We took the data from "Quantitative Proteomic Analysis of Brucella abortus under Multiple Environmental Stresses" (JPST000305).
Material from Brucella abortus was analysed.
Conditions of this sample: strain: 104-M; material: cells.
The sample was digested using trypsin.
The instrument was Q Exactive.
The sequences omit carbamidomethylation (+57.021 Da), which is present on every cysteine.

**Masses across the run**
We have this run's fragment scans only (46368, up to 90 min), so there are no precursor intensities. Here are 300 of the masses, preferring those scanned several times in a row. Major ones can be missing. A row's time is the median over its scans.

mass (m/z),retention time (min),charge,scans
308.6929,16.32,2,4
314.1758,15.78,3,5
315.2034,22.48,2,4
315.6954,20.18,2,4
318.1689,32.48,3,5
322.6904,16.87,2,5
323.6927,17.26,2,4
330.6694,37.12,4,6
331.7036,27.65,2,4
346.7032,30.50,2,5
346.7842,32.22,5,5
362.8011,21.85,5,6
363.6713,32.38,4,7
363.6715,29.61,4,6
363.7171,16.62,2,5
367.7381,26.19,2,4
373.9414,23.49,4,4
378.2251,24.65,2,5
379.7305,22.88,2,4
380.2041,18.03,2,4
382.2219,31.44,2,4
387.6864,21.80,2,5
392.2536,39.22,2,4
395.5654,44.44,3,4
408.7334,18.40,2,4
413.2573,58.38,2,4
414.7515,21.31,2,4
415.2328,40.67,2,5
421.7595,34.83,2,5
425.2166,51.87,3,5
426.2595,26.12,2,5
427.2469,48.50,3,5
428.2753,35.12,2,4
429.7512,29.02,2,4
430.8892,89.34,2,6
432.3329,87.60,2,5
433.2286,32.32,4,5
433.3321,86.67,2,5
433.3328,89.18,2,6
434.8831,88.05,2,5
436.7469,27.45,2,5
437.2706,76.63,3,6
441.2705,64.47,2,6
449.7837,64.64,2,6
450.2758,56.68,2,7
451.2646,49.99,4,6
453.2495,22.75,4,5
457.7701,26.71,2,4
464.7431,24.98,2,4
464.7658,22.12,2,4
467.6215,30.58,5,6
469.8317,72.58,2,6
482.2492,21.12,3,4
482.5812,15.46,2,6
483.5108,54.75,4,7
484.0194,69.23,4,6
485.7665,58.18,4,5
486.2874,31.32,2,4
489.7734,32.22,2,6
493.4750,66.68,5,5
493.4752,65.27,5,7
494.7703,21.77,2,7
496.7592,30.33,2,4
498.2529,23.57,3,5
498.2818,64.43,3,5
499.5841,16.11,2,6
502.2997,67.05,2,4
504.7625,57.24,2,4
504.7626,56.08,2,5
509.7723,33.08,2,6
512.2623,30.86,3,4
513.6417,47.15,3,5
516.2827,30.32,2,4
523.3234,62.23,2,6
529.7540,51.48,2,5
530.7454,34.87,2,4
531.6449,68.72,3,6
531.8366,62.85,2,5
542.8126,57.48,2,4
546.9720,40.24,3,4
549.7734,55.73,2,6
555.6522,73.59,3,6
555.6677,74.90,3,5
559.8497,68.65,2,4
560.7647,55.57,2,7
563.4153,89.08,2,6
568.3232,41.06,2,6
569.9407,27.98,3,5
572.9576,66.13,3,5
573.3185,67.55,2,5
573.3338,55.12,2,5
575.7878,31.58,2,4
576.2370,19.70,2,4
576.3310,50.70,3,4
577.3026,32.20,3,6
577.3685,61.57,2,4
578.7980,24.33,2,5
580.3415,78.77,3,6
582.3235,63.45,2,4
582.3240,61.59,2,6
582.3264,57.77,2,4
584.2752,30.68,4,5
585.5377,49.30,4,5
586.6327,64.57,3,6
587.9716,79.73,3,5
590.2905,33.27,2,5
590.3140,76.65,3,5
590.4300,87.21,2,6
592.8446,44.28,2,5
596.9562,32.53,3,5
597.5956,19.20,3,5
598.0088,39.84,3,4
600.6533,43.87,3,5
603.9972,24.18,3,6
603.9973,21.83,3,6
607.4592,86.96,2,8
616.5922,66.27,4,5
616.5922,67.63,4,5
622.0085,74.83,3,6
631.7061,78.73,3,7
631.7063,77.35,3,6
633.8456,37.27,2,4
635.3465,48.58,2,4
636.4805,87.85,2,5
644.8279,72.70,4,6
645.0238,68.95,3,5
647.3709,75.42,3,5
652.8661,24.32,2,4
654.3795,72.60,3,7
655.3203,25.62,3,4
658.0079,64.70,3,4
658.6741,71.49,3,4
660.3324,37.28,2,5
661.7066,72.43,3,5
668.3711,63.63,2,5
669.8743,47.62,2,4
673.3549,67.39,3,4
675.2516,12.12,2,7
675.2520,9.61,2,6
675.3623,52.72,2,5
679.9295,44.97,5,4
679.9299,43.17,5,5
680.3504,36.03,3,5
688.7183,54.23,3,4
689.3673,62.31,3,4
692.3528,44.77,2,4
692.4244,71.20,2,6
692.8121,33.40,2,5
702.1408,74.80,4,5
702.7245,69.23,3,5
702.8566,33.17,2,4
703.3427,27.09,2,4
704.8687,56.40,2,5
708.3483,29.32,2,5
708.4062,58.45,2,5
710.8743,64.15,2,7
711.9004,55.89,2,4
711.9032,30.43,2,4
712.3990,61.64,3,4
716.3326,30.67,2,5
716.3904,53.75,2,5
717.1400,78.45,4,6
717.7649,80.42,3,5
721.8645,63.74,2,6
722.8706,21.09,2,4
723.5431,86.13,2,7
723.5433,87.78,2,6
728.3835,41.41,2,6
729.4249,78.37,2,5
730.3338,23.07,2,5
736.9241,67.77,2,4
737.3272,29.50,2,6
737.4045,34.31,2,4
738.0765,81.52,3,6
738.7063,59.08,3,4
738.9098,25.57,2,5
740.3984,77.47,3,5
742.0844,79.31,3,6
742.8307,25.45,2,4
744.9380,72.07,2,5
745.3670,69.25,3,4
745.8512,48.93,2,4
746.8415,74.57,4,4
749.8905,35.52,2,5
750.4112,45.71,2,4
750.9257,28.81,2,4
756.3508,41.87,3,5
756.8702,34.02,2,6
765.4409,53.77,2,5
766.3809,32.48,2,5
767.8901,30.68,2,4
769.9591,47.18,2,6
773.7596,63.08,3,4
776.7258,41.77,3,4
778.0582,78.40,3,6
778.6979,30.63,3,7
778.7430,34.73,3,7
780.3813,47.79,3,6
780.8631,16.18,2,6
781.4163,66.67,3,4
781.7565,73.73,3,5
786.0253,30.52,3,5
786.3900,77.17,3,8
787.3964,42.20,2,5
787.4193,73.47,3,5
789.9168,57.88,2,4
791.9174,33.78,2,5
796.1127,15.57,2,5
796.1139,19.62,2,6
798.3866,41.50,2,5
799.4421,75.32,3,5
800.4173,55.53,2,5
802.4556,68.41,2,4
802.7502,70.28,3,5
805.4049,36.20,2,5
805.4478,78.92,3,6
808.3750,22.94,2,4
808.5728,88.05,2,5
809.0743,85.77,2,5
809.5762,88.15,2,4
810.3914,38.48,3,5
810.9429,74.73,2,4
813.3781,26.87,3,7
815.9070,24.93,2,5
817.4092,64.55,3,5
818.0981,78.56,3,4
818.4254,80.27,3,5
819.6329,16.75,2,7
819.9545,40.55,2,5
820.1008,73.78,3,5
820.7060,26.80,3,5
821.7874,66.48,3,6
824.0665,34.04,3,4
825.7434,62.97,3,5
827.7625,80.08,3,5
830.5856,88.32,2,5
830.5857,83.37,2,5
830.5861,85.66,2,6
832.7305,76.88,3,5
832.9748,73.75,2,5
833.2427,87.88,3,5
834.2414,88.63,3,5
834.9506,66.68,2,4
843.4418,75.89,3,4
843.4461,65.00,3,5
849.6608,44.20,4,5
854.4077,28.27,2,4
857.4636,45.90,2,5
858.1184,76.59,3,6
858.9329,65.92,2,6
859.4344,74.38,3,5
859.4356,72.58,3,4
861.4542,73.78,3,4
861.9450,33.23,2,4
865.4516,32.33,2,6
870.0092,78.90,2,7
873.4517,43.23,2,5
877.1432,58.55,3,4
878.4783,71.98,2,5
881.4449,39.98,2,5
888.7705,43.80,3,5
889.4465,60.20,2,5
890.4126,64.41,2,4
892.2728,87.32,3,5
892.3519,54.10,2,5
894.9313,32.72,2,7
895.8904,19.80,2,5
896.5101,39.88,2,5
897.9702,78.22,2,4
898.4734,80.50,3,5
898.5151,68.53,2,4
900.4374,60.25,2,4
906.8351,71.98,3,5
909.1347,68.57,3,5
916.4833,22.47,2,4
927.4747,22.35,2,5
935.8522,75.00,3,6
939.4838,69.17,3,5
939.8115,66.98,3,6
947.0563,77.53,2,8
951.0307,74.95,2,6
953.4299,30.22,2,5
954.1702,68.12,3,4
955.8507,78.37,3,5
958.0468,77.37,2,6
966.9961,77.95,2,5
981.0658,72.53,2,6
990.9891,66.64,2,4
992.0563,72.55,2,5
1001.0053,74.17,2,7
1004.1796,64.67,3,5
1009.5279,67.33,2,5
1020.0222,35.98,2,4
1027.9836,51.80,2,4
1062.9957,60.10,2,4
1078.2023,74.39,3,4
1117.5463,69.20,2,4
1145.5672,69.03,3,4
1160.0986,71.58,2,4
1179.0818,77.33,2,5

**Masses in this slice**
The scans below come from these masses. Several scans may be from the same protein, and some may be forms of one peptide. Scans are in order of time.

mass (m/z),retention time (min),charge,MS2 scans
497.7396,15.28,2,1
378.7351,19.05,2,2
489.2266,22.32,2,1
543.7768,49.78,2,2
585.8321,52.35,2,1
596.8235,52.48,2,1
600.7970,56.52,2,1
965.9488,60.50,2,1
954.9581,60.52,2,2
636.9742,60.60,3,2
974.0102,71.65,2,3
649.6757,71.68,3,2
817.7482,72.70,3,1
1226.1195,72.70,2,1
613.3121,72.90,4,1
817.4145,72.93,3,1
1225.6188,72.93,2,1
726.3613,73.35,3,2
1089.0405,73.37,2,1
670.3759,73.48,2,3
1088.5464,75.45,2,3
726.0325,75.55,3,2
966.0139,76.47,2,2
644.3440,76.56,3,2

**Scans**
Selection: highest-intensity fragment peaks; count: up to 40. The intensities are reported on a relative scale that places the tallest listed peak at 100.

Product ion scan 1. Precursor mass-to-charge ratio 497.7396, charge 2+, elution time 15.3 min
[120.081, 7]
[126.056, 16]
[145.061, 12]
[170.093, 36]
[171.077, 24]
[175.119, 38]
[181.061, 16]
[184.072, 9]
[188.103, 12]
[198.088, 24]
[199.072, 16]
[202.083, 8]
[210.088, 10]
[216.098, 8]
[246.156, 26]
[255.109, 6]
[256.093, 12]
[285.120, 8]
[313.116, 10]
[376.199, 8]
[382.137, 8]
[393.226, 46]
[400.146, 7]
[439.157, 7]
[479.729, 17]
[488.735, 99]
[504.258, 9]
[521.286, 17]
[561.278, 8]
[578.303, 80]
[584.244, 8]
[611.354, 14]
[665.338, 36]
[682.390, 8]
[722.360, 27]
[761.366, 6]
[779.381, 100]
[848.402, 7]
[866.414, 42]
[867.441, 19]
Possible identities:
- QSGGSGQFAR, 99%
Matched peaks: 175.119 (y1), 246.156 (y2), 393.226 (y3), 521.286 (y4), 578.303 (y5), 665.338 (y6), 722.360 (y7), 779.381 (y8), 866.414 (y9), 216.098 (b2), 376.199 (y3-NH3), 504.258 (y4-NH3), 561.278 (y5-NH3), 761.366 (y8-H2O), 848.402 (y9-H2O), 198.088 (b2-H2O), 199.072 (b2-NH3), 255.109 (b3-H2O), 256.093 (b3-NH3), 313.116 (b4-NH3), 400.146 (b5-NH3), 584.244 (b7-H2O), 188.103 (a2), 488.735 (p-H2O++), 145.061 (SG internal), 184.072 (SGG-H2O internal), 202.083 (SGG internal), 120.081 (imm F)

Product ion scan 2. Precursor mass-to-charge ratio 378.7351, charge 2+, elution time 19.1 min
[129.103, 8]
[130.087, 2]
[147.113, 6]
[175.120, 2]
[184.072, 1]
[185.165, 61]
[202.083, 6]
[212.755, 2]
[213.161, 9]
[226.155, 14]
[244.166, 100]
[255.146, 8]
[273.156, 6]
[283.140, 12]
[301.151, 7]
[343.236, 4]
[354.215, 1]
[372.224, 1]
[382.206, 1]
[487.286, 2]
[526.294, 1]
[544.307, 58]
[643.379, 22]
Possible identities:
- IVGGSVPK, 99%
Matched peaks: 147.113 (y1), 244.166 (y2), 343.236 (y3), 487.286 (y5), 544.307 (y6), 643.379 (y7), 213.161 (b2), 129.103 (y1-H2O), 130.087 (y1-NH3), 226.155 (y2-H2O), 526.294 (y6-H2O), 185.165 (a2), 184.072 (GGS-H2O internal), 202.083 (GGS internal), 301.151 (VGGS internal)

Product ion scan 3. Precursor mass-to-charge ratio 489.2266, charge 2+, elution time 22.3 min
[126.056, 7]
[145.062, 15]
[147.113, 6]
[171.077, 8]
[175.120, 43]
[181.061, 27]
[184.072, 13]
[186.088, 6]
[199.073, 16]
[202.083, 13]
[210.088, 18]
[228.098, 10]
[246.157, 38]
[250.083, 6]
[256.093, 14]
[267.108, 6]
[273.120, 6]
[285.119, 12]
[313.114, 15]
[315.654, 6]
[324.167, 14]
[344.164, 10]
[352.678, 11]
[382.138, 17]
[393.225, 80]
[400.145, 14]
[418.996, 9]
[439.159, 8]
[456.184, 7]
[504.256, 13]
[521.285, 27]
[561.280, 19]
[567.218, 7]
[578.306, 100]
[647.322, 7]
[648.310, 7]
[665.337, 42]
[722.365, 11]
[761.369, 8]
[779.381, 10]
Compared with scan 1, this peptide measures about 17.03 Da lighter. Recurring here: that scan's y1, y2, y3, y4, y5, y6, y7 and y8. Shifted by that mass: that scan's b2 to 199.073.
Possible identities:
- (pyro)-QSGGSGQFAR, 99%
Matched peaks: 175.120 (y1), 246.157 (y2), 393.225 (y3), 521.285 (y4), 578.306 (y5), 665.337 (y6), 722.365 (y7), 779.381 (y8), 199.073 (b2), 256.093 (b3), 313.114 (b4), 400.145 (b5), 504.256 (y4-NH3), 561.280 (y5-NH3), 647.322 (y6-H2O), 648.310 (y6-NH3), 324.167 (y6-H2O++), 352.678 (y7-H2O++), 761.369 (y8-H2O), 181.061 (b2-H2O), 382.138 (b5-H2O), 439.159 (b6-H2O), 567.218 (b7-H2O), 171.077 (a2), 228.098 (a3), 285.119 (a4), 145.062 (SG internal), 184.072 (SGG-H2O internal), 186.088 (GQ internal), 202.083 (SGG internal), 273.120 (SGQ internal)

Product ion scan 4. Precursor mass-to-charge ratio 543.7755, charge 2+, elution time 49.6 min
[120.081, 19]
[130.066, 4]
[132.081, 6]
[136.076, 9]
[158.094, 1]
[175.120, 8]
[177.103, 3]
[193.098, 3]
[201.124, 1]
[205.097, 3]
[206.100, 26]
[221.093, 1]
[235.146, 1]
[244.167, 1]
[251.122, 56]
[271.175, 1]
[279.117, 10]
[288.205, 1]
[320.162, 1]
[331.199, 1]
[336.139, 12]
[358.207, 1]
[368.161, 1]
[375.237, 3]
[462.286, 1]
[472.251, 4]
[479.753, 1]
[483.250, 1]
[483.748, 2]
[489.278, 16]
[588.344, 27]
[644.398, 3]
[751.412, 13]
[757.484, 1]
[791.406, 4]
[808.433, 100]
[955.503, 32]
Possible identities:
- MFGYVNSLR, 99%
Matched peaks: 175.120 (y1), 288.205 (y2), 375.237 (y3), 489.278 (y4), 588.344 (y5), 751.412 (y6), 808.433 (y7), 955.503 (y8), 279.117 (b2), 336.139 (b3), 158.094 (y1-NH3), 271.175 (y2-NH3), 358.207 (y3-NH3), 472.251 (y4-NH3), 791.406 (y7-NH3), 251.122 (a2), 177.103 (FG-CO internal), 193.098 (GY-CO internal), 201.124 (SL internal), 205.097 (FG internal), 221.093 (GY internal), 320.162 (GYV internal), 368.161 (FGY internal), 120.081 (imm F), 136.076 (imm Y)

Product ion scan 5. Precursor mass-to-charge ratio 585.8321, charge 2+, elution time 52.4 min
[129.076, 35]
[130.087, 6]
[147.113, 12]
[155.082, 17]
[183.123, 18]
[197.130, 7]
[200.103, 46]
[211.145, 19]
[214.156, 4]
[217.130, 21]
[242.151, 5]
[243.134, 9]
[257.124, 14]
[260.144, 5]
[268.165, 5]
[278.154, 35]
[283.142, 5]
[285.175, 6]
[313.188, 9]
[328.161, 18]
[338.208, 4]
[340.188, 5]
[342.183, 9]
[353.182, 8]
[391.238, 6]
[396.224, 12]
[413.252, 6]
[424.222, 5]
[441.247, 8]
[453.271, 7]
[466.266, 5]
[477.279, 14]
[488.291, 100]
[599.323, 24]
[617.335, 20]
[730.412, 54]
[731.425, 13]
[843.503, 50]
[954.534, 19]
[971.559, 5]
Possible identities:
- AGAQLLEPIMK, 99%
Matched peaks: 147.113 (y1), 278.154 (y2), 391.238 (y3), 488.291 (y4), 617.335 (y5), 730.412 (y6), 843.503 (y7), 971.559 (y8), 200.103 (b3), 328.161 (b4), 441.247 (b5), 130.087 (y1-NH3), 260.144 (y2-H2O), 599.323 (y5-H2O), 413.252 (y7-H2O++), 954.534 (y8-NH3), 477.279 (y8-H2O++), 424.222 (b5-NH3), 211.145 (PI internal), 214.156 (QL-CO internal), 242.151 (QL internal), 243.134 (LE internal), 257.124 (GAQ internal), 313.188 (AQL internal), 340.188 (LEP internal), 342.183 (PIM internal), 453.271 (LLEP internal)

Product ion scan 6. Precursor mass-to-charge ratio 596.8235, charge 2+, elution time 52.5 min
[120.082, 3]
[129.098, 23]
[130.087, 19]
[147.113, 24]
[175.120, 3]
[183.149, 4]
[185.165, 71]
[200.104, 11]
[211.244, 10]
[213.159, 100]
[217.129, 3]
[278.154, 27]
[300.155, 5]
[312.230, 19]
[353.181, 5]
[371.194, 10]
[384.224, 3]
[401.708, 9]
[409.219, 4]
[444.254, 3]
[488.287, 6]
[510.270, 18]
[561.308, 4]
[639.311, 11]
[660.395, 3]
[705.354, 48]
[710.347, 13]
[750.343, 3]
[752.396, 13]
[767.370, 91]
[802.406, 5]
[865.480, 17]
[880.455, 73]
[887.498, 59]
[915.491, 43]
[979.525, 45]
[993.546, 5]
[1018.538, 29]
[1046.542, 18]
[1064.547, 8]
Against scan 5, this peptide measures about 21.98 Da heavier. The peaks in common include scan 5's b3, y1, y2 and y4. Moved by the same mass: that scan's y5 to 639.311, y6 to 752.396, y7 to 865.480, y8 to 993.546.
Possible identities:
- AGAQLLEPIMK with a sodium ion in place of a proton (+21.982 Da); the site is not settled, 90%
Matched peaks: 147.113 (y1), 278.154 (y2), 488.287 (y4), 639.311 (y5), 752.396 (y6), 865.480 (y7), 993.546 (y8), 561.308 (y10++), 200.104 (b3), 705.354 (b7), 802.406 (b8), 915.491 (b9), 1046.542 (b10), 130.087 (y1-NH3), 887.498 (a9), 1018.538 (a10)

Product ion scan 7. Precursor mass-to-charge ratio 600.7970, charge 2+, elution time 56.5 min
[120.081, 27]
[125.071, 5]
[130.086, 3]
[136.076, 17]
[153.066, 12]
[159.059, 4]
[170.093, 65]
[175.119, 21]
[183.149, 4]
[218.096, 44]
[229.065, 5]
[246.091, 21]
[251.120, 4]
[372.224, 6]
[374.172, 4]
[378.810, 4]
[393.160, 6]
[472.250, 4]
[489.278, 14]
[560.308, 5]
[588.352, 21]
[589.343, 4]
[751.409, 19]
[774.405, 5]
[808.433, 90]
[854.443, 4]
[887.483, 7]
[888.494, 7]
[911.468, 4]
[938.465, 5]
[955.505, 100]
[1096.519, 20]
Compared with scan 4, this peptide measures about 114.04 Da heavier. Shared peaks include scan 4's y1, y4, y5, y6, y7 and y8. Moved by the same mass: that scan's b2 to 393.160 (b3 here).
Possible identities:
- NMFGYVNSLR, 99%
Matched peaks: 175.119 (y1), 489.278 (y4), 588.352 (y5), 751.409 (y6), 808.433 (y7), 955.505 (y8), 246.091 (b2), 393.160 (b3), 472.250 (y4-NH3), 229.065 (b2-NH3), 218.096 (a2), 120.081 (imm F), 136.076 (imm Y)

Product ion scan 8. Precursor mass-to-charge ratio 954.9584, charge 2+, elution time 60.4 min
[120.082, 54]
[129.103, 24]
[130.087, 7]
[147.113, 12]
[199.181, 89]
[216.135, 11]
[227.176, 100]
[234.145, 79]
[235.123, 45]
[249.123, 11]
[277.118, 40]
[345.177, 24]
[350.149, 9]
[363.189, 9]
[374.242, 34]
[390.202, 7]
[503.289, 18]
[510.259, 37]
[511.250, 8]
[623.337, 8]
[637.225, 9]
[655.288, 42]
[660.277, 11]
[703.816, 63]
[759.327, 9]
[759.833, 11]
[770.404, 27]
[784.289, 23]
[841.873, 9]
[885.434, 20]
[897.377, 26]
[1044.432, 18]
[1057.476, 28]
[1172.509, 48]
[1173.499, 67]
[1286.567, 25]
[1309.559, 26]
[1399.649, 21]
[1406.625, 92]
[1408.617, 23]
Possible identities:
- IIFEPHDGDDFIFESK, 99%
Matched peaks: 147.113 (y1), 234.145 (y2), 363.189 (y3), 510.259 (y4), 623.337 (y5), 770.404 (y6), 885.434 (y7), 1057.476 (y9), 1172.509 (y10), 1309.559 (y11), 655.288 (y11++), 1406.625 (y12), 703.816 (y12++), 841.873 (y14++), 227.176 (b2), 374.242 (b3), 503.289 (b4), 1286.567 (b11), 1399.649 (b12), 129.103 (y1-H2O), 130.087 (y1-NH3), 216.135 (y2-H2O), 345.177 (y3-H2O), 759.327 (y13-H2O++), 759.833 (y13-NH3++), 199.181 (a2), 249.123 (FE-CO internal), 277.118 (FE internal), 350.149 (PHD internal), 390.202 (IFE internal), 637.225 (PHDGDD internal), 120.082 (imm F)

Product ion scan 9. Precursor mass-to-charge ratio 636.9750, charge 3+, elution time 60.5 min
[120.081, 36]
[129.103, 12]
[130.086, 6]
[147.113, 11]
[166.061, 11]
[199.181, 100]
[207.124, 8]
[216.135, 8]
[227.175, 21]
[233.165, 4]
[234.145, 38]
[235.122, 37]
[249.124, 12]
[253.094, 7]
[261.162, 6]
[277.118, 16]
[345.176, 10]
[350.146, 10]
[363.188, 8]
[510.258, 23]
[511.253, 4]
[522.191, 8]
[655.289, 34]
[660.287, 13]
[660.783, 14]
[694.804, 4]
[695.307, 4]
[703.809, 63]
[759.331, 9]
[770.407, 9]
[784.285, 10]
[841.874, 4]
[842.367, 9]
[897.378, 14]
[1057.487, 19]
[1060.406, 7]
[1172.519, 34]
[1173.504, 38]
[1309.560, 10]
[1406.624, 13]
Same neutral mass as scan 8, at another charge and at about the same time. The peaks in common include scan 8's y6, y9, y10, y11, y11++, y12, y12++ and y14++.
Possible identities:
- IIFEPHDGDDFIFESK, 99%
Matched peaks: 147.113 (y1), 234.145 (y2), 363.188 (y3), 510.258 (y4), 770.407 (y6), 1057.487 (y9), 1172.519 (y10), 1309.560 (y11), 655.289 (y11++), 1406.624 (y12), 703.809 (y12++), 841.874 (y14++), 227.175 (b2), 129.103 (y1-H2O), 130.086 (y1-NH3), 216.135 (y2-H2O), 345.176 (y3-H2O), 694.804 (y12-H2O++), 695.307 (y12-NH3++), 759.331 (y13-H2O++), 199.181 (a2), 233.165 (IF-CO internal), 249.124 (FE-CO internal), 253.094 (HD internal), 261.162 (IF internal), 277.118 (FE internal), 350.146 (PHD internal), 522.191 (PHDGD internal), 120.081 (imm F)

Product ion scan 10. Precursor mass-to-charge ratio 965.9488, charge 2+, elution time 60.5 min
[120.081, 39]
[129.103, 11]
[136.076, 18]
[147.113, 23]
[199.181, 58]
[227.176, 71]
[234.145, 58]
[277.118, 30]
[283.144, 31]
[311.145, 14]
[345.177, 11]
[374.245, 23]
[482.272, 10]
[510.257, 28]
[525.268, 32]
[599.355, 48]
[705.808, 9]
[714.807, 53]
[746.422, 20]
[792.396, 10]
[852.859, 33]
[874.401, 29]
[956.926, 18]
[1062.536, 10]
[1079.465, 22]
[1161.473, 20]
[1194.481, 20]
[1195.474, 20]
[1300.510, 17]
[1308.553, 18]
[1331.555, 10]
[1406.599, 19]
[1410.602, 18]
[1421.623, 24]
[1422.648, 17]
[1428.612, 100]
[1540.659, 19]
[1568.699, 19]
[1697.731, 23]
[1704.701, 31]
Against scan 9, this peptide measures about 21.98 Da heavier. The peaks in common include that scan's b2, y1, y2 and y4. Shifted by that mass, divided by the ion's charge: that scan's y10 to 1194.481, y11 to 1331.555, y12 to 1428.612, y12++ to 714.807, y14++ to 852.859.
Possible identities:
- IIFEPHDGDDFIFESK, carrying a sodium ion in place of a proton (+21.982 Da) at an undetermined site, 90%
Matched peaks: 147.113 (y1), 234.145 (y2), 510.257 (y4), 1194.481 (y10), 1331.555 (y11), 1428.612 (y12), 714.807 (y12++), 1704.701 (y14), 852.859 (y14++), 227.176 (b2), 374.245 (b3), 874.401 (b7), 1161.473 (b10), 1308.553 (b11), 1421.623 (b12), 1568.699 (b13), 1697.731 (b14), 129.103 (y1-H2O), 345.177 (y3-H2O), 1410.602 (y12-H2O), 705.808 (y12-H2O++), 199.181 (a2), 956.926 (p-H2O++), 277.118 (FE internal), 120.081 (imm F), 1195.474 (y10 13C)

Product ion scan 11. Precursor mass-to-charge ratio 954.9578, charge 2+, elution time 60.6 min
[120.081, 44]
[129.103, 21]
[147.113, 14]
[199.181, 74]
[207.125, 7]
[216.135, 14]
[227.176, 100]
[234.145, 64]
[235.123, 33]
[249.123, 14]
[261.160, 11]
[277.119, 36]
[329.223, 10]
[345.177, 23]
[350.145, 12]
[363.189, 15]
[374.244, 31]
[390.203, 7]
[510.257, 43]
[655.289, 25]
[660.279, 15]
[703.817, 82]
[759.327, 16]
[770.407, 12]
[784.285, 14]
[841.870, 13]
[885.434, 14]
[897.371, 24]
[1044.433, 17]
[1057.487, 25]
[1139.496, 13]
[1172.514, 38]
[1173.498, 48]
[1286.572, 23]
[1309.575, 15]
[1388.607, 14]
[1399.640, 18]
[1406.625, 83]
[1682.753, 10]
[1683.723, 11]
Same precursor as scan 8 and at about the same time. Shared peaks include scan 8's y7, y9, y10, y11, y11++, y12, y12++ and y14++.
Possible identities:
- IIFEPHDGDDFIFESK, 99%
Matched peaks: 147.113 (y1), 234.145 (y2), 363.189 (y3), 510.257 (y4), 770.407 (y6), 885.434 (y7), 1057.487 (y9), 1172.514 (y10), 1309.575 (y11), 655.289 (y11++), 1406.625 (y12), 703.817 (y12++), 841.870 (y14++), 227.176 (b2), 374.244 (b3), 1139.496 (b10), 1286.572 (b11), 129.103 (y1-H2O), 216.135 (y2-H2O), 345.177 (y3-H2O), 1388.607 (y12-H2O), 759.327 (y13-H2O++), 199.181 (a2), 249.123 (FE-CO internal), 261.160 (IF internal), 277.119 (FE internal), 350.145 (PHD internal), 390.203 (IFE internal), 120.081 (imm F)

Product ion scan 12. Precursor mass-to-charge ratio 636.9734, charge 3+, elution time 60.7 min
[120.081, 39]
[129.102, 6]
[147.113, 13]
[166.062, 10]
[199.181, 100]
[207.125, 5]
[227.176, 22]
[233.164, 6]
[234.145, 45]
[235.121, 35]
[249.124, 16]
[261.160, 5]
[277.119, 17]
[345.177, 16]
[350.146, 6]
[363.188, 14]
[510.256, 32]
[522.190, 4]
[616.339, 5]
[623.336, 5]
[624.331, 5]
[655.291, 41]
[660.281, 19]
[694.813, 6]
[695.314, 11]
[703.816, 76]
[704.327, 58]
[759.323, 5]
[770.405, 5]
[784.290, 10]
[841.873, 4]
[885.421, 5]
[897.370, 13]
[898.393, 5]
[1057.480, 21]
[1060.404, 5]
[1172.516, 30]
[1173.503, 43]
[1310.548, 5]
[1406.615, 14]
Same neutral mass as scan 11, at another charge and at about the same time. The peaks in common include that scan's y6, y7, y9, y10, y11++, y12, y12++ and y14++.
Possible identities:
- IIFEPHDGDDFIFESK, 99%
Matched peaks: 147.113 (y1), 234.145 (y2), 363.188 (y3), 510.256 (y4), 623.336 (y5), 770.405 (y6), 885.421 (y7), 1057.480 (y9), 1172.516 (y10), 655.291 (y11++), 1406.615 (y12), 703.816 (y12++), 841.873 (y14++), 227.176 (b2), 129.102 (y1-H2O), 345.177 (y3-H2O), 694.813 (y12-H2O++), 695.314 (y12-NH3++), 759.323 (y13-H2O++), 199.181 (a2), 207.125 (PH-CO internal), 233.164 (IF-CO internal), 235.121 (PH internal), 249.124 (FE-CO internal), 261.160 (IF internal), 277.119 (FE internal), 350.146 (PHD internal), 120.081 (imm F)

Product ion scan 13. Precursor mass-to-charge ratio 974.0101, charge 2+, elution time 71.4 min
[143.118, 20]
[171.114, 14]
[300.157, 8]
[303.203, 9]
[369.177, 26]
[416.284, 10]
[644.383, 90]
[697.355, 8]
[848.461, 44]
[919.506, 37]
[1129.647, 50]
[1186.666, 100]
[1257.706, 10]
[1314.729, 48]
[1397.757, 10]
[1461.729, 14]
Possible identities:
- GIESVM(ox)GAGPLAGFPMLGVK, 99%
Matched peaks: 303.203 (y3), 416.284 (y4), 644.383 (y6), 919.506 (y9), 1129.647 (y11), 1186.666 (y12), 1257.706 (y13), 1314.729 (y14), 171.114 (b2), 300.157 (b3), 1397.757 (y15-CH4SO), 369.177 (b4-H2O), 697.355 (b8-CH4SO), 143.118 (a2)

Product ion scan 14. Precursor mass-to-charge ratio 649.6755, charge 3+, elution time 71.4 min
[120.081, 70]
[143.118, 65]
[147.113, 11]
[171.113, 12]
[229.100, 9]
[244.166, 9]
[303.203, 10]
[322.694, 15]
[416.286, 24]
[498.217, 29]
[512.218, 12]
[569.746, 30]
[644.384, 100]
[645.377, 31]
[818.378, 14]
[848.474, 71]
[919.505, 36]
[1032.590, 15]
Same neutral mass as scan 13, in a different charge state and at about the same time. The peaks in common include that scan's b2, y3, y4, y6 and y9.
Possible identities:
- GIESVM(ox)GAGPLAGFPMLGVK, 90%
Matched peaks: 147.113 (y1), 303.203 (y3), 416.286 (y4), 644.384 (y6), 322.694 (y6++), 848.474 (y8), 919.505 (y9), 1032.590 (y10), 171.113 (b2), 818.378 (b9), 143.118 (a2), 229.100 (PM internal), 120.081 (imm F)

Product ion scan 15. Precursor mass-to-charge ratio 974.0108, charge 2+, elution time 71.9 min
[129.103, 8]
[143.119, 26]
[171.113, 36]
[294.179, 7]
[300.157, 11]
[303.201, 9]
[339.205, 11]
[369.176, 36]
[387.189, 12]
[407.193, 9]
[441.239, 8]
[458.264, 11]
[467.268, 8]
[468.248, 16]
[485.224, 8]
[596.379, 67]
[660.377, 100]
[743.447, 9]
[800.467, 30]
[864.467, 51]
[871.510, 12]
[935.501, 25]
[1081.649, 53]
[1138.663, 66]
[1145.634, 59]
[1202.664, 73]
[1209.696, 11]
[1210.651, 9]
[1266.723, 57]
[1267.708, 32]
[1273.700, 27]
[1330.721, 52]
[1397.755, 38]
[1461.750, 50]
The same precursor as scan 13. A modification may sit on another residue here, which would move the fragments between the two sites. Shared peaks include that scan's b2, b3 and y3.
Possible identities:
- GIESVMGAGPLAGFPM(ox)LGVK, 99%
Matched peaks: 303.201 (y3), 660.377 (y6), 864.467 (y8), 935.501 (y9), 1145.634 (y11), 1202.664 (y12), 1273.700 (y13), 1330.721 (y14), 1461.750 (y15), 171.113 (b2), 300.157 (b3), 387.189 (b4), 129.103 (y1-H2O), 596.379 (y6-CH4SO), 743.447 (y7-CH4SO), 800.467 (y8-CH4SO), 871.510 (y9-CH4SO), 1081.649 (y11-CH4SO), 1138.663 (y12-CH4SO), 1209.696 (y13-CH4SO), 1266.723 (y14-CH4SO), 1397.755 (y15-CH4SO), 369.176 (b4-H2O), 468.248 (b5-H2O), 143.119 (a2), 339.205 (AGPL internal)

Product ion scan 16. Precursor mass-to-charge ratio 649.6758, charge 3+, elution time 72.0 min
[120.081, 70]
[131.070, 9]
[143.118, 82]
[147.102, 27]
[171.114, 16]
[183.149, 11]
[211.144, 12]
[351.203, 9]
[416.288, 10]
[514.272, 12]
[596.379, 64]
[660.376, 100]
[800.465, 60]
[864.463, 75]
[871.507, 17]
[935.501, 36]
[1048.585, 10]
Same neutral mass as scan 15, at another charge and at about the same time. Recurring here: scan 15's b2, y6, y8 and y9.
Possible identities:
- GIESVMGAGPLAGFPM(ox)LGVK, 90%
Matched peaks: 416.288 (y4), 660.376 (y6), 864.463 (y8), 935.501 (y9), 1048.585 (y10), 171.114 (b2), 596.379 (y6-CH4SO), 800.465 (y8-CH4SO), 871.507 (y9-CH4SO), 143.118 (a2), 183.149 (PL-CO internal), 211.144 (PL internal), 514.272 (PM(ox)LGV internal), 120.081 (imm F)

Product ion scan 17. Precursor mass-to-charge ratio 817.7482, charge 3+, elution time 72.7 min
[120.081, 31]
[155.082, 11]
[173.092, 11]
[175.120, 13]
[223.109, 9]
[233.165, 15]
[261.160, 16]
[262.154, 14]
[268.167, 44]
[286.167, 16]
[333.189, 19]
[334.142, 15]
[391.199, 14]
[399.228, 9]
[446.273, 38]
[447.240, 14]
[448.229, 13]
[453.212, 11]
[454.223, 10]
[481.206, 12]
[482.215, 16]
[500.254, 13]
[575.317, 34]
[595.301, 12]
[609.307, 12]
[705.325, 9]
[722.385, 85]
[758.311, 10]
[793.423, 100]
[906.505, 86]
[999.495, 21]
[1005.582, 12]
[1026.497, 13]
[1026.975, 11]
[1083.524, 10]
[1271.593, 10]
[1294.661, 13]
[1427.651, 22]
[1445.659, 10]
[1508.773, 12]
Possible identities:
- ATLIDGAYHDVDSSVLAFEIASR as its M+1 isotope, 99%
Matched peaks: 175.120 (y1), 262.154 (y2), 333.189 (y3), 446.273 (y4), 575.317 (y5), 722.385 (y6), 793.423 (y7), 906.505 (y8), 1005.582 (y9), 1294.661 (y12), 1508.773 (y14), 1026.497 (y19++), 173.092 (b2), 1271.593 (b12), 1445.659 (b14), 155.082 (b2-H2O), 268.167 (b3-H2O), 1427.651 (b14-H2O), 399.228 (LIDG internal), 120.081 (imm F)

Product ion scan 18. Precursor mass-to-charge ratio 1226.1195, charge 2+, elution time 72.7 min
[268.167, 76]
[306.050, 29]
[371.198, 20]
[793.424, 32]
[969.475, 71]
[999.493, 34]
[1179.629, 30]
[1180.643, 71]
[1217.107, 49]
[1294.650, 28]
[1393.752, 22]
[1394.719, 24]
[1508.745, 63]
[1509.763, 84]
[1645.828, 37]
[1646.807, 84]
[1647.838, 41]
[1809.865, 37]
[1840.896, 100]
Possible identities:
- ATLIDGAYHDVDSSVLAFEIASR as its M+1 isotope, 90%
Matched peaks: 793.424 (y7), 1179.629 (y11), 1294.650 (y12), 1393.752 (y13), 1508.745 (y14), 1645.828 (y15), 268.167 (b3-H2O), 1217.107 (p-NH3++), 1180.643 (y11 13C)

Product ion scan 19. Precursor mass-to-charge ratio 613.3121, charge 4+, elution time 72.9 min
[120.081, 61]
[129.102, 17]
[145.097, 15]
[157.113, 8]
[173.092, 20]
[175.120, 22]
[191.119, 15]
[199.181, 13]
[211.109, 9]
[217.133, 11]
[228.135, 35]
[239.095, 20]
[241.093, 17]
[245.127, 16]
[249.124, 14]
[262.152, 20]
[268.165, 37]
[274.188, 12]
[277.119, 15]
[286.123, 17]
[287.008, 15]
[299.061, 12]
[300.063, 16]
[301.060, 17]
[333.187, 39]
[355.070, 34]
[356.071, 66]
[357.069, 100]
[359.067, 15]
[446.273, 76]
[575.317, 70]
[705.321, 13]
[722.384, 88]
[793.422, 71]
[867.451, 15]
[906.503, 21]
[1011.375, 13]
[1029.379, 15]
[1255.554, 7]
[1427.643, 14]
Possible identities:
- ATLIDGAYHDVDSSVLAFEIASR, 90%
Matched peaks: 175.120 (y1), 262.152 (y2), 333.187 (y3), 446.273 (y4), 575.317 (y5), 722.384 (y6), 793.422 (y7), 906.503 (y8), 173.092 (b2), 245.127 (y2-NH3), 268.165 (b3-H2O), 1427.643 (b14-H2O), 145.097 (a2), 249.124 (FE-CO internal), 277.119 (FE internal), 120.081 (imm F)

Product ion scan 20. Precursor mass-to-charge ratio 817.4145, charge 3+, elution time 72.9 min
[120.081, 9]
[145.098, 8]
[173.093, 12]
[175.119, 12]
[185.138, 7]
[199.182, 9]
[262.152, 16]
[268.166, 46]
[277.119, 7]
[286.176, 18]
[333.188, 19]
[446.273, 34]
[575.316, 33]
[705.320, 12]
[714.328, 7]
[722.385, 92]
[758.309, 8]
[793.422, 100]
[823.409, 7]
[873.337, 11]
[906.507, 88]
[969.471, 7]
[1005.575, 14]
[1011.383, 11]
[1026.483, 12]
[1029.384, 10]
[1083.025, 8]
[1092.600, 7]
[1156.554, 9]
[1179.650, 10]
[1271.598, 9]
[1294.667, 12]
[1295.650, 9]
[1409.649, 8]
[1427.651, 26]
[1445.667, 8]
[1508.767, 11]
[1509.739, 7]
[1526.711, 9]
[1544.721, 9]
Same neutral mass as scan 19, at another charge and at about the same time. Recurring here: scan 19's y1, y2, y3, y4, y5, y6, y7 and y8.
Possible identities:
- ATLIDGAYHDVDSSVLAFEIASR, 99%
Matched peaks: 175.119 (y1), 262.152 (y2), 333.188 (y3), 446.273 (y4), 575.316 (y5), 722.385 (y6), 793.422 (y7), 906.507 (y8), 1005.575 (y9), 1092.600 (y10), 1179.650 (y11), 1294.667 (y12), 1508.767 (y14), 823.409 (y15++), 1026.483 (y19++), 1083.025 (y20++), 173.093 (b2), 286.176 (b3), 1156.554 (b11), 1271.598 (b12), 1445.667 (b14), 1544.721 (b15), 268.166 (b3-H2O), 1427.651 (b14-H2O), 714.328 (b14-H2O++), 1526.711 (b15-H2O), 145.098 (a2), 277.119 (FE internal), 120.081 (imm F)

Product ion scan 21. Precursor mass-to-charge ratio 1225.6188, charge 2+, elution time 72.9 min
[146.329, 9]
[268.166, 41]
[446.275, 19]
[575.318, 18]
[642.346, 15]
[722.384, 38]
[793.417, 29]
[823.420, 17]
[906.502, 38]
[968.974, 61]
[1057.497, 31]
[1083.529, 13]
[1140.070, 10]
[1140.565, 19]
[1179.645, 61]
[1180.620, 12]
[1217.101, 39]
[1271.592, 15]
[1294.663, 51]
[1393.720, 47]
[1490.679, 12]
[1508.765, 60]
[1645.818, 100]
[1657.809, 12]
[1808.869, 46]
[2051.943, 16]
The same neutral mass as scan 20, in a different charge state and at about the same time. Shared peaks include that scan's y5, y6, y7, y8, y11, y12, y14 and y15++.
Possible identities:
- ATLIDGAYHDVDSSVLAFEIASR, 99%
Matched peaks: 446.275 (y4), 575.318 (y5), 722.384 (y6), 793.417 (y7), 906.502 (y8), 1179.645 (y11), 1294.663 (y12), 1393.720 (y13), 1508.765 (y14), 1645.818 (y15), 823.420 (y15++), 1808.869 (y16), 968.974 (y18++), 2051.943 (y19), 642.346 (b7), 1057.497 (b10), 1271.592 (b12), 1657.809 (b16), 268.166 (b3-H2O), 1217.101 (p-NH3++)

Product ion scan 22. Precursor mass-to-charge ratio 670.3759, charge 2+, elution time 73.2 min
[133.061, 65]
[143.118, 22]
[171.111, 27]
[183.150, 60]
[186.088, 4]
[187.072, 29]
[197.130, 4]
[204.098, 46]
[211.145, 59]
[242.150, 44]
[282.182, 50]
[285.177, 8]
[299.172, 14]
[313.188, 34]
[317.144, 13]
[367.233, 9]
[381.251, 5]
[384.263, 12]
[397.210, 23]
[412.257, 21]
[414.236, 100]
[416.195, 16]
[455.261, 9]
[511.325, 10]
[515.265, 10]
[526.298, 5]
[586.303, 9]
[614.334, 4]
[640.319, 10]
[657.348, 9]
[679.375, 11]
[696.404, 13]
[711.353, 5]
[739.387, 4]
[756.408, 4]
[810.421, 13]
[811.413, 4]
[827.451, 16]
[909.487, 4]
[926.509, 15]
Possible identities:
- GIAAVVNAMVPLAN, 99%
Matched peaks: 133.061 (y1), 204.098 (y2), 414.236 (y4), 171.111 (b2), 242.150 (b3), 313.188 (b4), 412.257 (b5), 511.325 (b6), 696.404 (b8), 827.451 (b9), 926.509 (b10), 186.088 (y2-H2O), 187.072 (y2-NH3), 299.172 (y3-H2O), 397.210 (y4-NH3), 679.375 (b8-NH3), 810.421 (b9-NH3), 909.487 (b10-NH3), 143.118 (a2), 384.263 (a5), 183.150 (PL-CO internal), 197.130 (VP internal), 211.145 (PL internal), 282.182 (PLA internal), 381.251 (VPLA internal), 416.195 (VNAM internal)

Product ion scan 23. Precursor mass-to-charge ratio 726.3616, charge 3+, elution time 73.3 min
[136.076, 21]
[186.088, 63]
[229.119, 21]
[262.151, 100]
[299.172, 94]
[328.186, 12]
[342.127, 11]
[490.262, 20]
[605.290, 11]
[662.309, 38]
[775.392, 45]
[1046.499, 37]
Possible identities:
- VEVVTPEDYVGDVIGDLN(deam)SR, 90%
Matched peaks: 262.151 (y2), 490.262 (y4), 605.290 (y5), 662.309 (y6), 775.392 (y7), 1046.499 (y10), 229.119 (b2), 328.186 (b3), 342.127 (PED internal), 136.076 (imm Y)

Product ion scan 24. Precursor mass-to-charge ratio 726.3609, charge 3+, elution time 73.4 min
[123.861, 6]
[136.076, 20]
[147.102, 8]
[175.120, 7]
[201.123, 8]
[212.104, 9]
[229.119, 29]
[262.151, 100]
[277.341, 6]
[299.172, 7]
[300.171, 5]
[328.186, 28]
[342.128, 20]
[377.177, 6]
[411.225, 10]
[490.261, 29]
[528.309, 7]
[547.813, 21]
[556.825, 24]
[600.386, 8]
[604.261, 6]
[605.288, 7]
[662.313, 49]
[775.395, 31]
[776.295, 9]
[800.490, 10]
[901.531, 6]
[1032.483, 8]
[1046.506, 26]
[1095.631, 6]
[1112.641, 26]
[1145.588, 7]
Same precursor as scan 23 and at about the same time. The peaks in common include that scan's b2, b3, y2, y4, y5, y6, y7 and y10.
Possible identities:
- VEVVTPEDYVGDVIGDLN(deam)SR, 99%
Matched peaks: 175.120 (y1), 262.151 (y2), 377.177 (y3), 490.261 (y4), 605.288 (y5), 662.313 (y6), 775.395 (y7), 1046.506 (y10), 1145.588 (y11), 229.119 (b2), 328.186 (b3), 528.309 (b5), 1032.483 (b9), 201.123 (a2), 342.128 (PED internal), 604.261 (PEDYV internal), 136.076 (imm Y)

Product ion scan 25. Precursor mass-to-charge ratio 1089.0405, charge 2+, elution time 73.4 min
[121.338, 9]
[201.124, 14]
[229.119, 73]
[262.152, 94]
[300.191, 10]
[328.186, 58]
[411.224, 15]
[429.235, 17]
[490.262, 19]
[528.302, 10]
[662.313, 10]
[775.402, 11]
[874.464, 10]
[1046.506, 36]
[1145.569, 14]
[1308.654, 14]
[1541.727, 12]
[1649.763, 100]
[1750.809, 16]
Same neutral mass as scan 23, in a different charge state and at about the same time. The peaks in common include that scan's b2, b3, y2, y4, y6, y7 and y10.
Possible identities:
- VEVVTPEDYVGDVIGDLN(deam)SR, 99%
Matched peaks: 262.152 (y2), 490.262 (y4), 662.313 (y6), 775.402 (y7), 874.464 (y8), 1046.506 (y10), 1145.569 (y11), 1308.654 (y12), 1649.763 (y15), 1750.809 (y16), 229.119 (b2), 328.186 (b3), 528.302 (b5), 201.124 (a2), 300.191 (a3), 429.235 (EVVT internal)

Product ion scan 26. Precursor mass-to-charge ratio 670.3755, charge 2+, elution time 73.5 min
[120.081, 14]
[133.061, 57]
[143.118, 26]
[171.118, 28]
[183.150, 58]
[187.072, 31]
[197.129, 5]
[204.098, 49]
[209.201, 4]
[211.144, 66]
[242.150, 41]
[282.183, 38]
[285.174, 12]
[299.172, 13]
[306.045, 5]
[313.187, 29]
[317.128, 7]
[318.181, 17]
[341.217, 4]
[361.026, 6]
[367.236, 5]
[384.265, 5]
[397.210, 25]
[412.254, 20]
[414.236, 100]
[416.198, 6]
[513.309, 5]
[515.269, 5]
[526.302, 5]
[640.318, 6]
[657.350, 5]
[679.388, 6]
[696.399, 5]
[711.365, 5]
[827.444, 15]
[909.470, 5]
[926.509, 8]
Same precursor as scan 22 and at about the same time. The peaks in common include that scan's b4, b5, b8, b9, b10, y1, y2 and y4.
Possible identities:
- GIAAVVNAMVPLAN, 99%
Matched peaks: 133.061 (y1), 204.098 (y2), 414.236 (y4), 513.309 (y5), 242.150 (b3), 313.187 (b4), 412.254 (b5), 696.399 (b8), 827.444 (b9), 926.509 (b10), 187.072 (y2-NH3), 299.172 (y3-H2O), 397.210 (y4-NH3), 143.118 (a2), 183.150 (PL-CO internal), 197.129 (VP internal), 211.144 (PL internal), 282.183 (PLA internal), 317.128 (NAM internal), 341.217 (AAVV internal), 416.198 (VNAM internal)

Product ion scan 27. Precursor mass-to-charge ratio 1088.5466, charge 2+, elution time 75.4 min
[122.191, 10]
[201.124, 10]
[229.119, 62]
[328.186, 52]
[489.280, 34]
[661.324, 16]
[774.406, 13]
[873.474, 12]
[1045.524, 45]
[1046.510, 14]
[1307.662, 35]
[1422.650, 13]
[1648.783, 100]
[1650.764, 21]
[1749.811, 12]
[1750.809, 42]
Compared with scan 24, this peptide measures about 0.98 Da lighter. The peaks in common include that scan's b2 and b3. Moved by the same mass: scan 24's y4 to 489.280, y6 to 661.324, y7 to 774.406, y10 to 1045.524.
Possible identities:
- VEVVTPEDYVGDVIGDLNSR, 99%
Matched peaks: 489.280 (y4), 661.324 (y6), 774.406 (y7), 873.474 (y8), 1045.524 (y10), 1307.662 (y12), 1648.783 (y15), 1749.811 (y16), 229.119 (b2), 328.186 (b3), 201.124 (a2)

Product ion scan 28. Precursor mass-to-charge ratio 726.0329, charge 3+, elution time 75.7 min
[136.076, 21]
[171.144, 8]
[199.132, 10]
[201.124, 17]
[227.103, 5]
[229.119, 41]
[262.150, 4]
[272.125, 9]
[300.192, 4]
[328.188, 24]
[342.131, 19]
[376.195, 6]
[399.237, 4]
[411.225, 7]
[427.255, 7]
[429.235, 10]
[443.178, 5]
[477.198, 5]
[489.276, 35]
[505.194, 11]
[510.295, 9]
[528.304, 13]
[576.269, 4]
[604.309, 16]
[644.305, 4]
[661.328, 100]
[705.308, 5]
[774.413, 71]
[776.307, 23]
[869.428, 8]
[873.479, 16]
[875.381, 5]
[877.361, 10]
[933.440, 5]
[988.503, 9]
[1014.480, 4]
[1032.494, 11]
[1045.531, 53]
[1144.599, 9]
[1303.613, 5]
Same neutral mass as scan 27, at another charge and at about the same time. Recurring here: scan 27's b2, b3, y4, y6, y7, y8 and y10.
Possible identities:
- VEVVTPEDYVGDVIGDLNSR, 99%
Matched peaks: 262.150 (y2), 376.195 (y3), 489.276 (y4), 604.309 (y5), 661.328 (y6), 774.413 (y7), 873.479 (y8), 988.503 (y9), 1045.531 (y10), 1144.599 (y11), 229.119 (b2), 328.188 (b3), 427.255 (b4), 528.304 (b5), 869.428 (b8), 1032.494 (b9), 1303.613 (b12), 644.305 (y6-NH3), 510.295 (b5-H2O), 1014.480 (b9-H2O), 201.124 (a2), 300.192 (a3), 227.103 (PE internal), 272.125 (VGD internal), 342.131 (PED internal), 429.235 (EVVT internal), 443.178 (TPED internal), 505.194 (PEDY internal), 136.076 (imm Y)

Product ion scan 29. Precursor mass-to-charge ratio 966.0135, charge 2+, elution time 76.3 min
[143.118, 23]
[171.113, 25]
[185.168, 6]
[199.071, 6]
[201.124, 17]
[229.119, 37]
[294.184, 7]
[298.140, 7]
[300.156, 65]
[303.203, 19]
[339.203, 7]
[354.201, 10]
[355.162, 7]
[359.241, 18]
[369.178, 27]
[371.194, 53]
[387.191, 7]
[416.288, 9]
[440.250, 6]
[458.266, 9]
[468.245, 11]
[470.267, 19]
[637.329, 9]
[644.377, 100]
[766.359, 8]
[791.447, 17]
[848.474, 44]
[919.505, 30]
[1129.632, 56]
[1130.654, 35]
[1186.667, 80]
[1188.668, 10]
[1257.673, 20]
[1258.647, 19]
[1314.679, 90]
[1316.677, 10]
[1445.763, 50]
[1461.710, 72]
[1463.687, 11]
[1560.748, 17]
Compared with scan 14, this peptide measures about 15.99 Da lighter. The peaks in common include that scan's b2, y3, y4, y6, y8 and y9.
Possible identities:
- GIESVMGAGPLAGFPMLGVK, 99%
Matched peaks: 303.203 (y3), 416.288 (y4), 644.377 (y6), 791.447 (y7), 848.474 (y8), 919.505 (y9), 1129.632 (y11), 1186.667 (y12), 1445.763 (y15), 171.113 (b2), 300.156 (b3), 387.191 (b4), 369.178 (b4-H2O), 468.245 (b5-H2O), 143.118 (a2), 339.203 (AGPL internal)
Probably co-isolated: DLAAVFGQYSLEYDALR/2 at m/z 965.98, with 229.119 (b2), 359.241 (y3), 371.194 (b4), 637.329 (y5), 1461.710 (y12)

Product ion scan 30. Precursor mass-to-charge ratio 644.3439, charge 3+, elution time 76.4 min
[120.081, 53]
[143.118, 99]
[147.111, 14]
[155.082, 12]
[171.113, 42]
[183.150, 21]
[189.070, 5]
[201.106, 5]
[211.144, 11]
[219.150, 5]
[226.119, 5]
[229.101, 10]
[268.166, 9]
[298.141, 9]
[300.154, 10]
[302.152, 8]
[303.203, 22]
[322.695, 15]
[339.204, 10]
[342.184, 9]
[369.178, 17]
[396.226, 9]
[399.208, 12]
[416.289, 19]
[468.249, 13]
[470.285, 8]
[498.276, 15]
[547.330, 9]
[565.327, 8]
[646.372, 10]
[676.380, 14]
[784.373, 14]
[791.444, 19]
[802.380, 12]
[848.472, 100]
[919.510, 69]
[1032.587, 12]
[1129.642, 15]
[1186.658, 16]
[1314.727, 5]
Same neutral mass as scan 29, in a different charge state and at about the same time. Shared peaks include scan 29's b3, y3, y4, y7, y8, y9, y11 and y12.
Possible identities:
- GIESVMGAGPLAGFPMLGVK, 99%
Matched peaks: 147.111 (y1), 303.203 (y3), 416.289 (y4), 547.330 (y5), 322.695 (y6++), 791.444 (y7), 396.226 (y7++), 848.472 (y8), 919.510 (y9), 1032.587 (y10), 1129.642 (y11), 565.327 (y11++), 1186.658 (y12), 1314.727 (y14), 171.113 (b2), 300.154 (b3), 802.380 (b9), 369.178 (b4-H2O), 468.249 (b5-H2O), 784.373 (b9-H2O), 143.118 (a2), 155.082 (GP internal), 183.150 (PL-CO internal), 189.070 (MG internal), 201.106 (PM-CO internal), 211.144 (PL internal), 226.119 (AGP internal), 229.101 (PM internal), 268.166 (GPL internal), 302.152 (GFP internal), 339.204 (AGPL internal), 342.184 (PML internal), 399.208 (PMLG internal), 498.276 (PMLGV internal), 120.081 (imm F)

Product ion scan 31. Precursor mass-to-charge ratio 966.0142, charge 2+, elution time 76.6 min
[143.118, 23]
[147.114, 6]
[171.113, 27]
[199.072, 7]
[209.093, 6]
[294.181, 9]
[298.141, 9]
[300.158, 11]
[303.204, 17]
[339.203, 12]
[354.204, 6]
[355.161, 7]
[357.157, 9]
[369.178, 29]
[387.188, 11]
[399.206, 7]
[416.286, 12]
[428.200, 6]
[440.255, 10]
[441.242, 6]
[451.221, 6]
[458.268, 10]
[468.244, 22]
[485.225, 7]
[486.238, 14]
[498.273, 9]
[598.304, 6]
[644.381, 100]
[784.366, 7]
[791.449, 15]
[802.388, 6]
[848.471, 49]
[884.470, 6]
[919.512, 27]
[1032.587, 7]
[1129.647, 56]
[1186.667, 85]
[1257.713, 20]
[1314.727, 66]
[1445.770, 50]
The same precursor as scan 29 and at about the same time. Recurring here: that scan's y4, y6, y7, y8, y9, y11, y12 and y15.
Possible identities:
- GIESVMGAGPLAGFPMLGVK, 99%
Matched peaks: 147.114 (y1), 303.204 (y3), 416.286 (y4), 644.381 (y6), 791.449 (y7), 848.471 (y8), 919.512 (y9), 1032.587 (y10), 1129.647 (y11), 1186.667 (y12), 1257.713 (y13), 1314.727 (y14), 1445.770 (y15), 171.113 (b2), 300.158 (b3), 387.188 (b4), 802.388 (b9), 369.178 (b4-H2O), 468.244 (b5-H2O), 784.366 (b9-H2O), 143.118 (a2), 339.203 (AGPL internal), 399.206 (PMLG internal), 498.273 (PMLGV internal)

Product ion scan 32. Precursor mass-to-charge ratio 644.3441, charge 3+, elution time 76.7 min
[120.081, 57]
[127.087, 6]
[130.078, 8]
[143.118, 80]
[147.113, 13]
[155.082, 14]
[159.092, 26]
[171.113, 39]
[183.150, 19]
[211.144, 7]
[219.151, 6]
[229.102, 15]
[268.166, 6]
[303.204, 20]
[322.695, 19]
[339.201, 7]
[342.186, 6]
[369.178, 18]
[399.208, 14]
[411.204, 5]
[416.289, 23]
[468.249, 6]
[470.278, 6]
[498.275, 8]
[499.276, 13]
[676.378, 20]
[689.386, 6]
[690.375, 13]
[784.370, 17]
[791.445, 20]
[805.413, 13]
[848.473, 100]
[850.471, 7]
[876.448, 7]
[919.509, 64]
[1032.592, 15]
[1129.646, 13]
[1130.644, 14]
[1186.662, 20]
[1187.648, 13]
Same precursor as scan 30 and at about the same time. Shared peaks include scan 30's y4, y6++, y7, y8, y9, y10, y11 and y12.
Possible identities:
- GIESVMGAGPLAGFPMLGVK, 99%
Matched peaks: 147.113 (y1), 303.204 (y3), 416.289 (y4), 322.695 (y6++), 791.445 (y7), 848.473 (y8), 919.509 (y9), 1032.592 (y10), 1129.646 (y11), 1186.662 (y12), 171.113 (b2), 369.178 (b4-H2O), 468.249 (b5-H2O), 784.370 (b9-H2O), 143.118 (a2), 127.087 (GP-CO internal), 155.082 (GP internal), 183.150 (PL-CO internal), 211.144 (PL internal), 229.102 (PM internal), 268.166 (GPL internal), 339.201 (AGPL internal), 342.186 (PML internal), 399.208 (PMLG internal), 498.275 (PMLGV internal), 120.081 (imm F), 1130.644 (y11 13C)

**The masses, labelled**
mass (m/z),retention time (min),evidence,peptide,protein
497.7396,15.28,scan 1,QSGGSGQFAR,fusA
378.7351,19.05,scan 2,IVGGSVPK,fusA
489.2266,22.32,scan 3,(pyro)-QSGGSGQFAR,fusA
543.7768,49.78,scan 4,MFGYVNSLR,fusA
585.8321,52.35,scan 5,AGAQLLEPIMK,fusA
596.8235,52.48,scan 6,AGAQLLEPIMK with a sodium ion in place of a proton (+21.982 Da) (unlocalised),fusA
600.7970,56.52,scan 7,NMFGYVNSLR,fusA
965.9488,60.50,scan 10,"IIFEPHDGDDFIFESK plus a sodium ion in place of a proton (+21.982 Da), site not determined",fusA
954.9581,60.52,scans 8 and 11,IIFEPHDGDDFIFESK,fusA
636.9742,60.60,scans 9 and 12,IIFEPHDGDDFIFESK,fusA
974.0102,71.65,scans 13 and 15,GIESVM(ox)GAGPLAGFPMLGVK,fusA
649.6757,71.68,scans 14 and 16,GIESVM(ox)GAGPLAGFPMLGVK,fusA
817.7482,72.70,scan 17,ATLIDGAYHDVDSSVLAFEIASR as its M+1 isotope,fusA
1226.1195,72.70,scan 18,ATLIDGAYHDVDSSVLAFEIASR as its M+1 isotope,fusA
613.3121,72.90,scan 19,ATLIDGAYHDVDSSVLAFEIASR,fusA
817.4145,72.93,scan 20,ATLIDGAYHDVDSSVLAFEIASR,fusA
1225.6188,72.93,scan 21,ATLIDGAYHDVDSSVLAFEIASR,fusA
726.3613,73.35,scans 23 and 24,VEVVTPEDYVGDVIGDLN(deam)SR,fusA
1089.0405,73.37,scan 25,VEVVTPEDYVGDVIGDLN(deam)SR,fusA
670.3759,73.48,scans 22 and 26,GIAAVVNAMVPLAN,fusA
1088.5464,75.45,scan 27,VEVVTPEDYVGDVIGDLNSR,fusA
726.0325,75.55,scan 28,VEVVTPEDYVGDVIGDLNSR,fusA
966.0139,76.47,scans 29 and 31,GIESVMGAGPLAGFPMLGVK,fusA
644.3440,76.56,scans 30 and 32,GIESVMGAGPLAGFPMLGVK,fusA

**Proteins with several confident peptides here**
- Scans 1, 2, 3, 4, 5, 6, 7, 8, 9, 10, 11, 12, 13, 14, 15, 16, 17, 18, 19, 20, 21, 22, 23, 24, 25, 26, 27, 28, 29, 30, 31 and 32: 10 peptides of Elongation factor G (fusA, Q57CQ5). These scans cover residues 503-512, 515-538, 547-589, 599-629 and 640-662 of its 694 residues.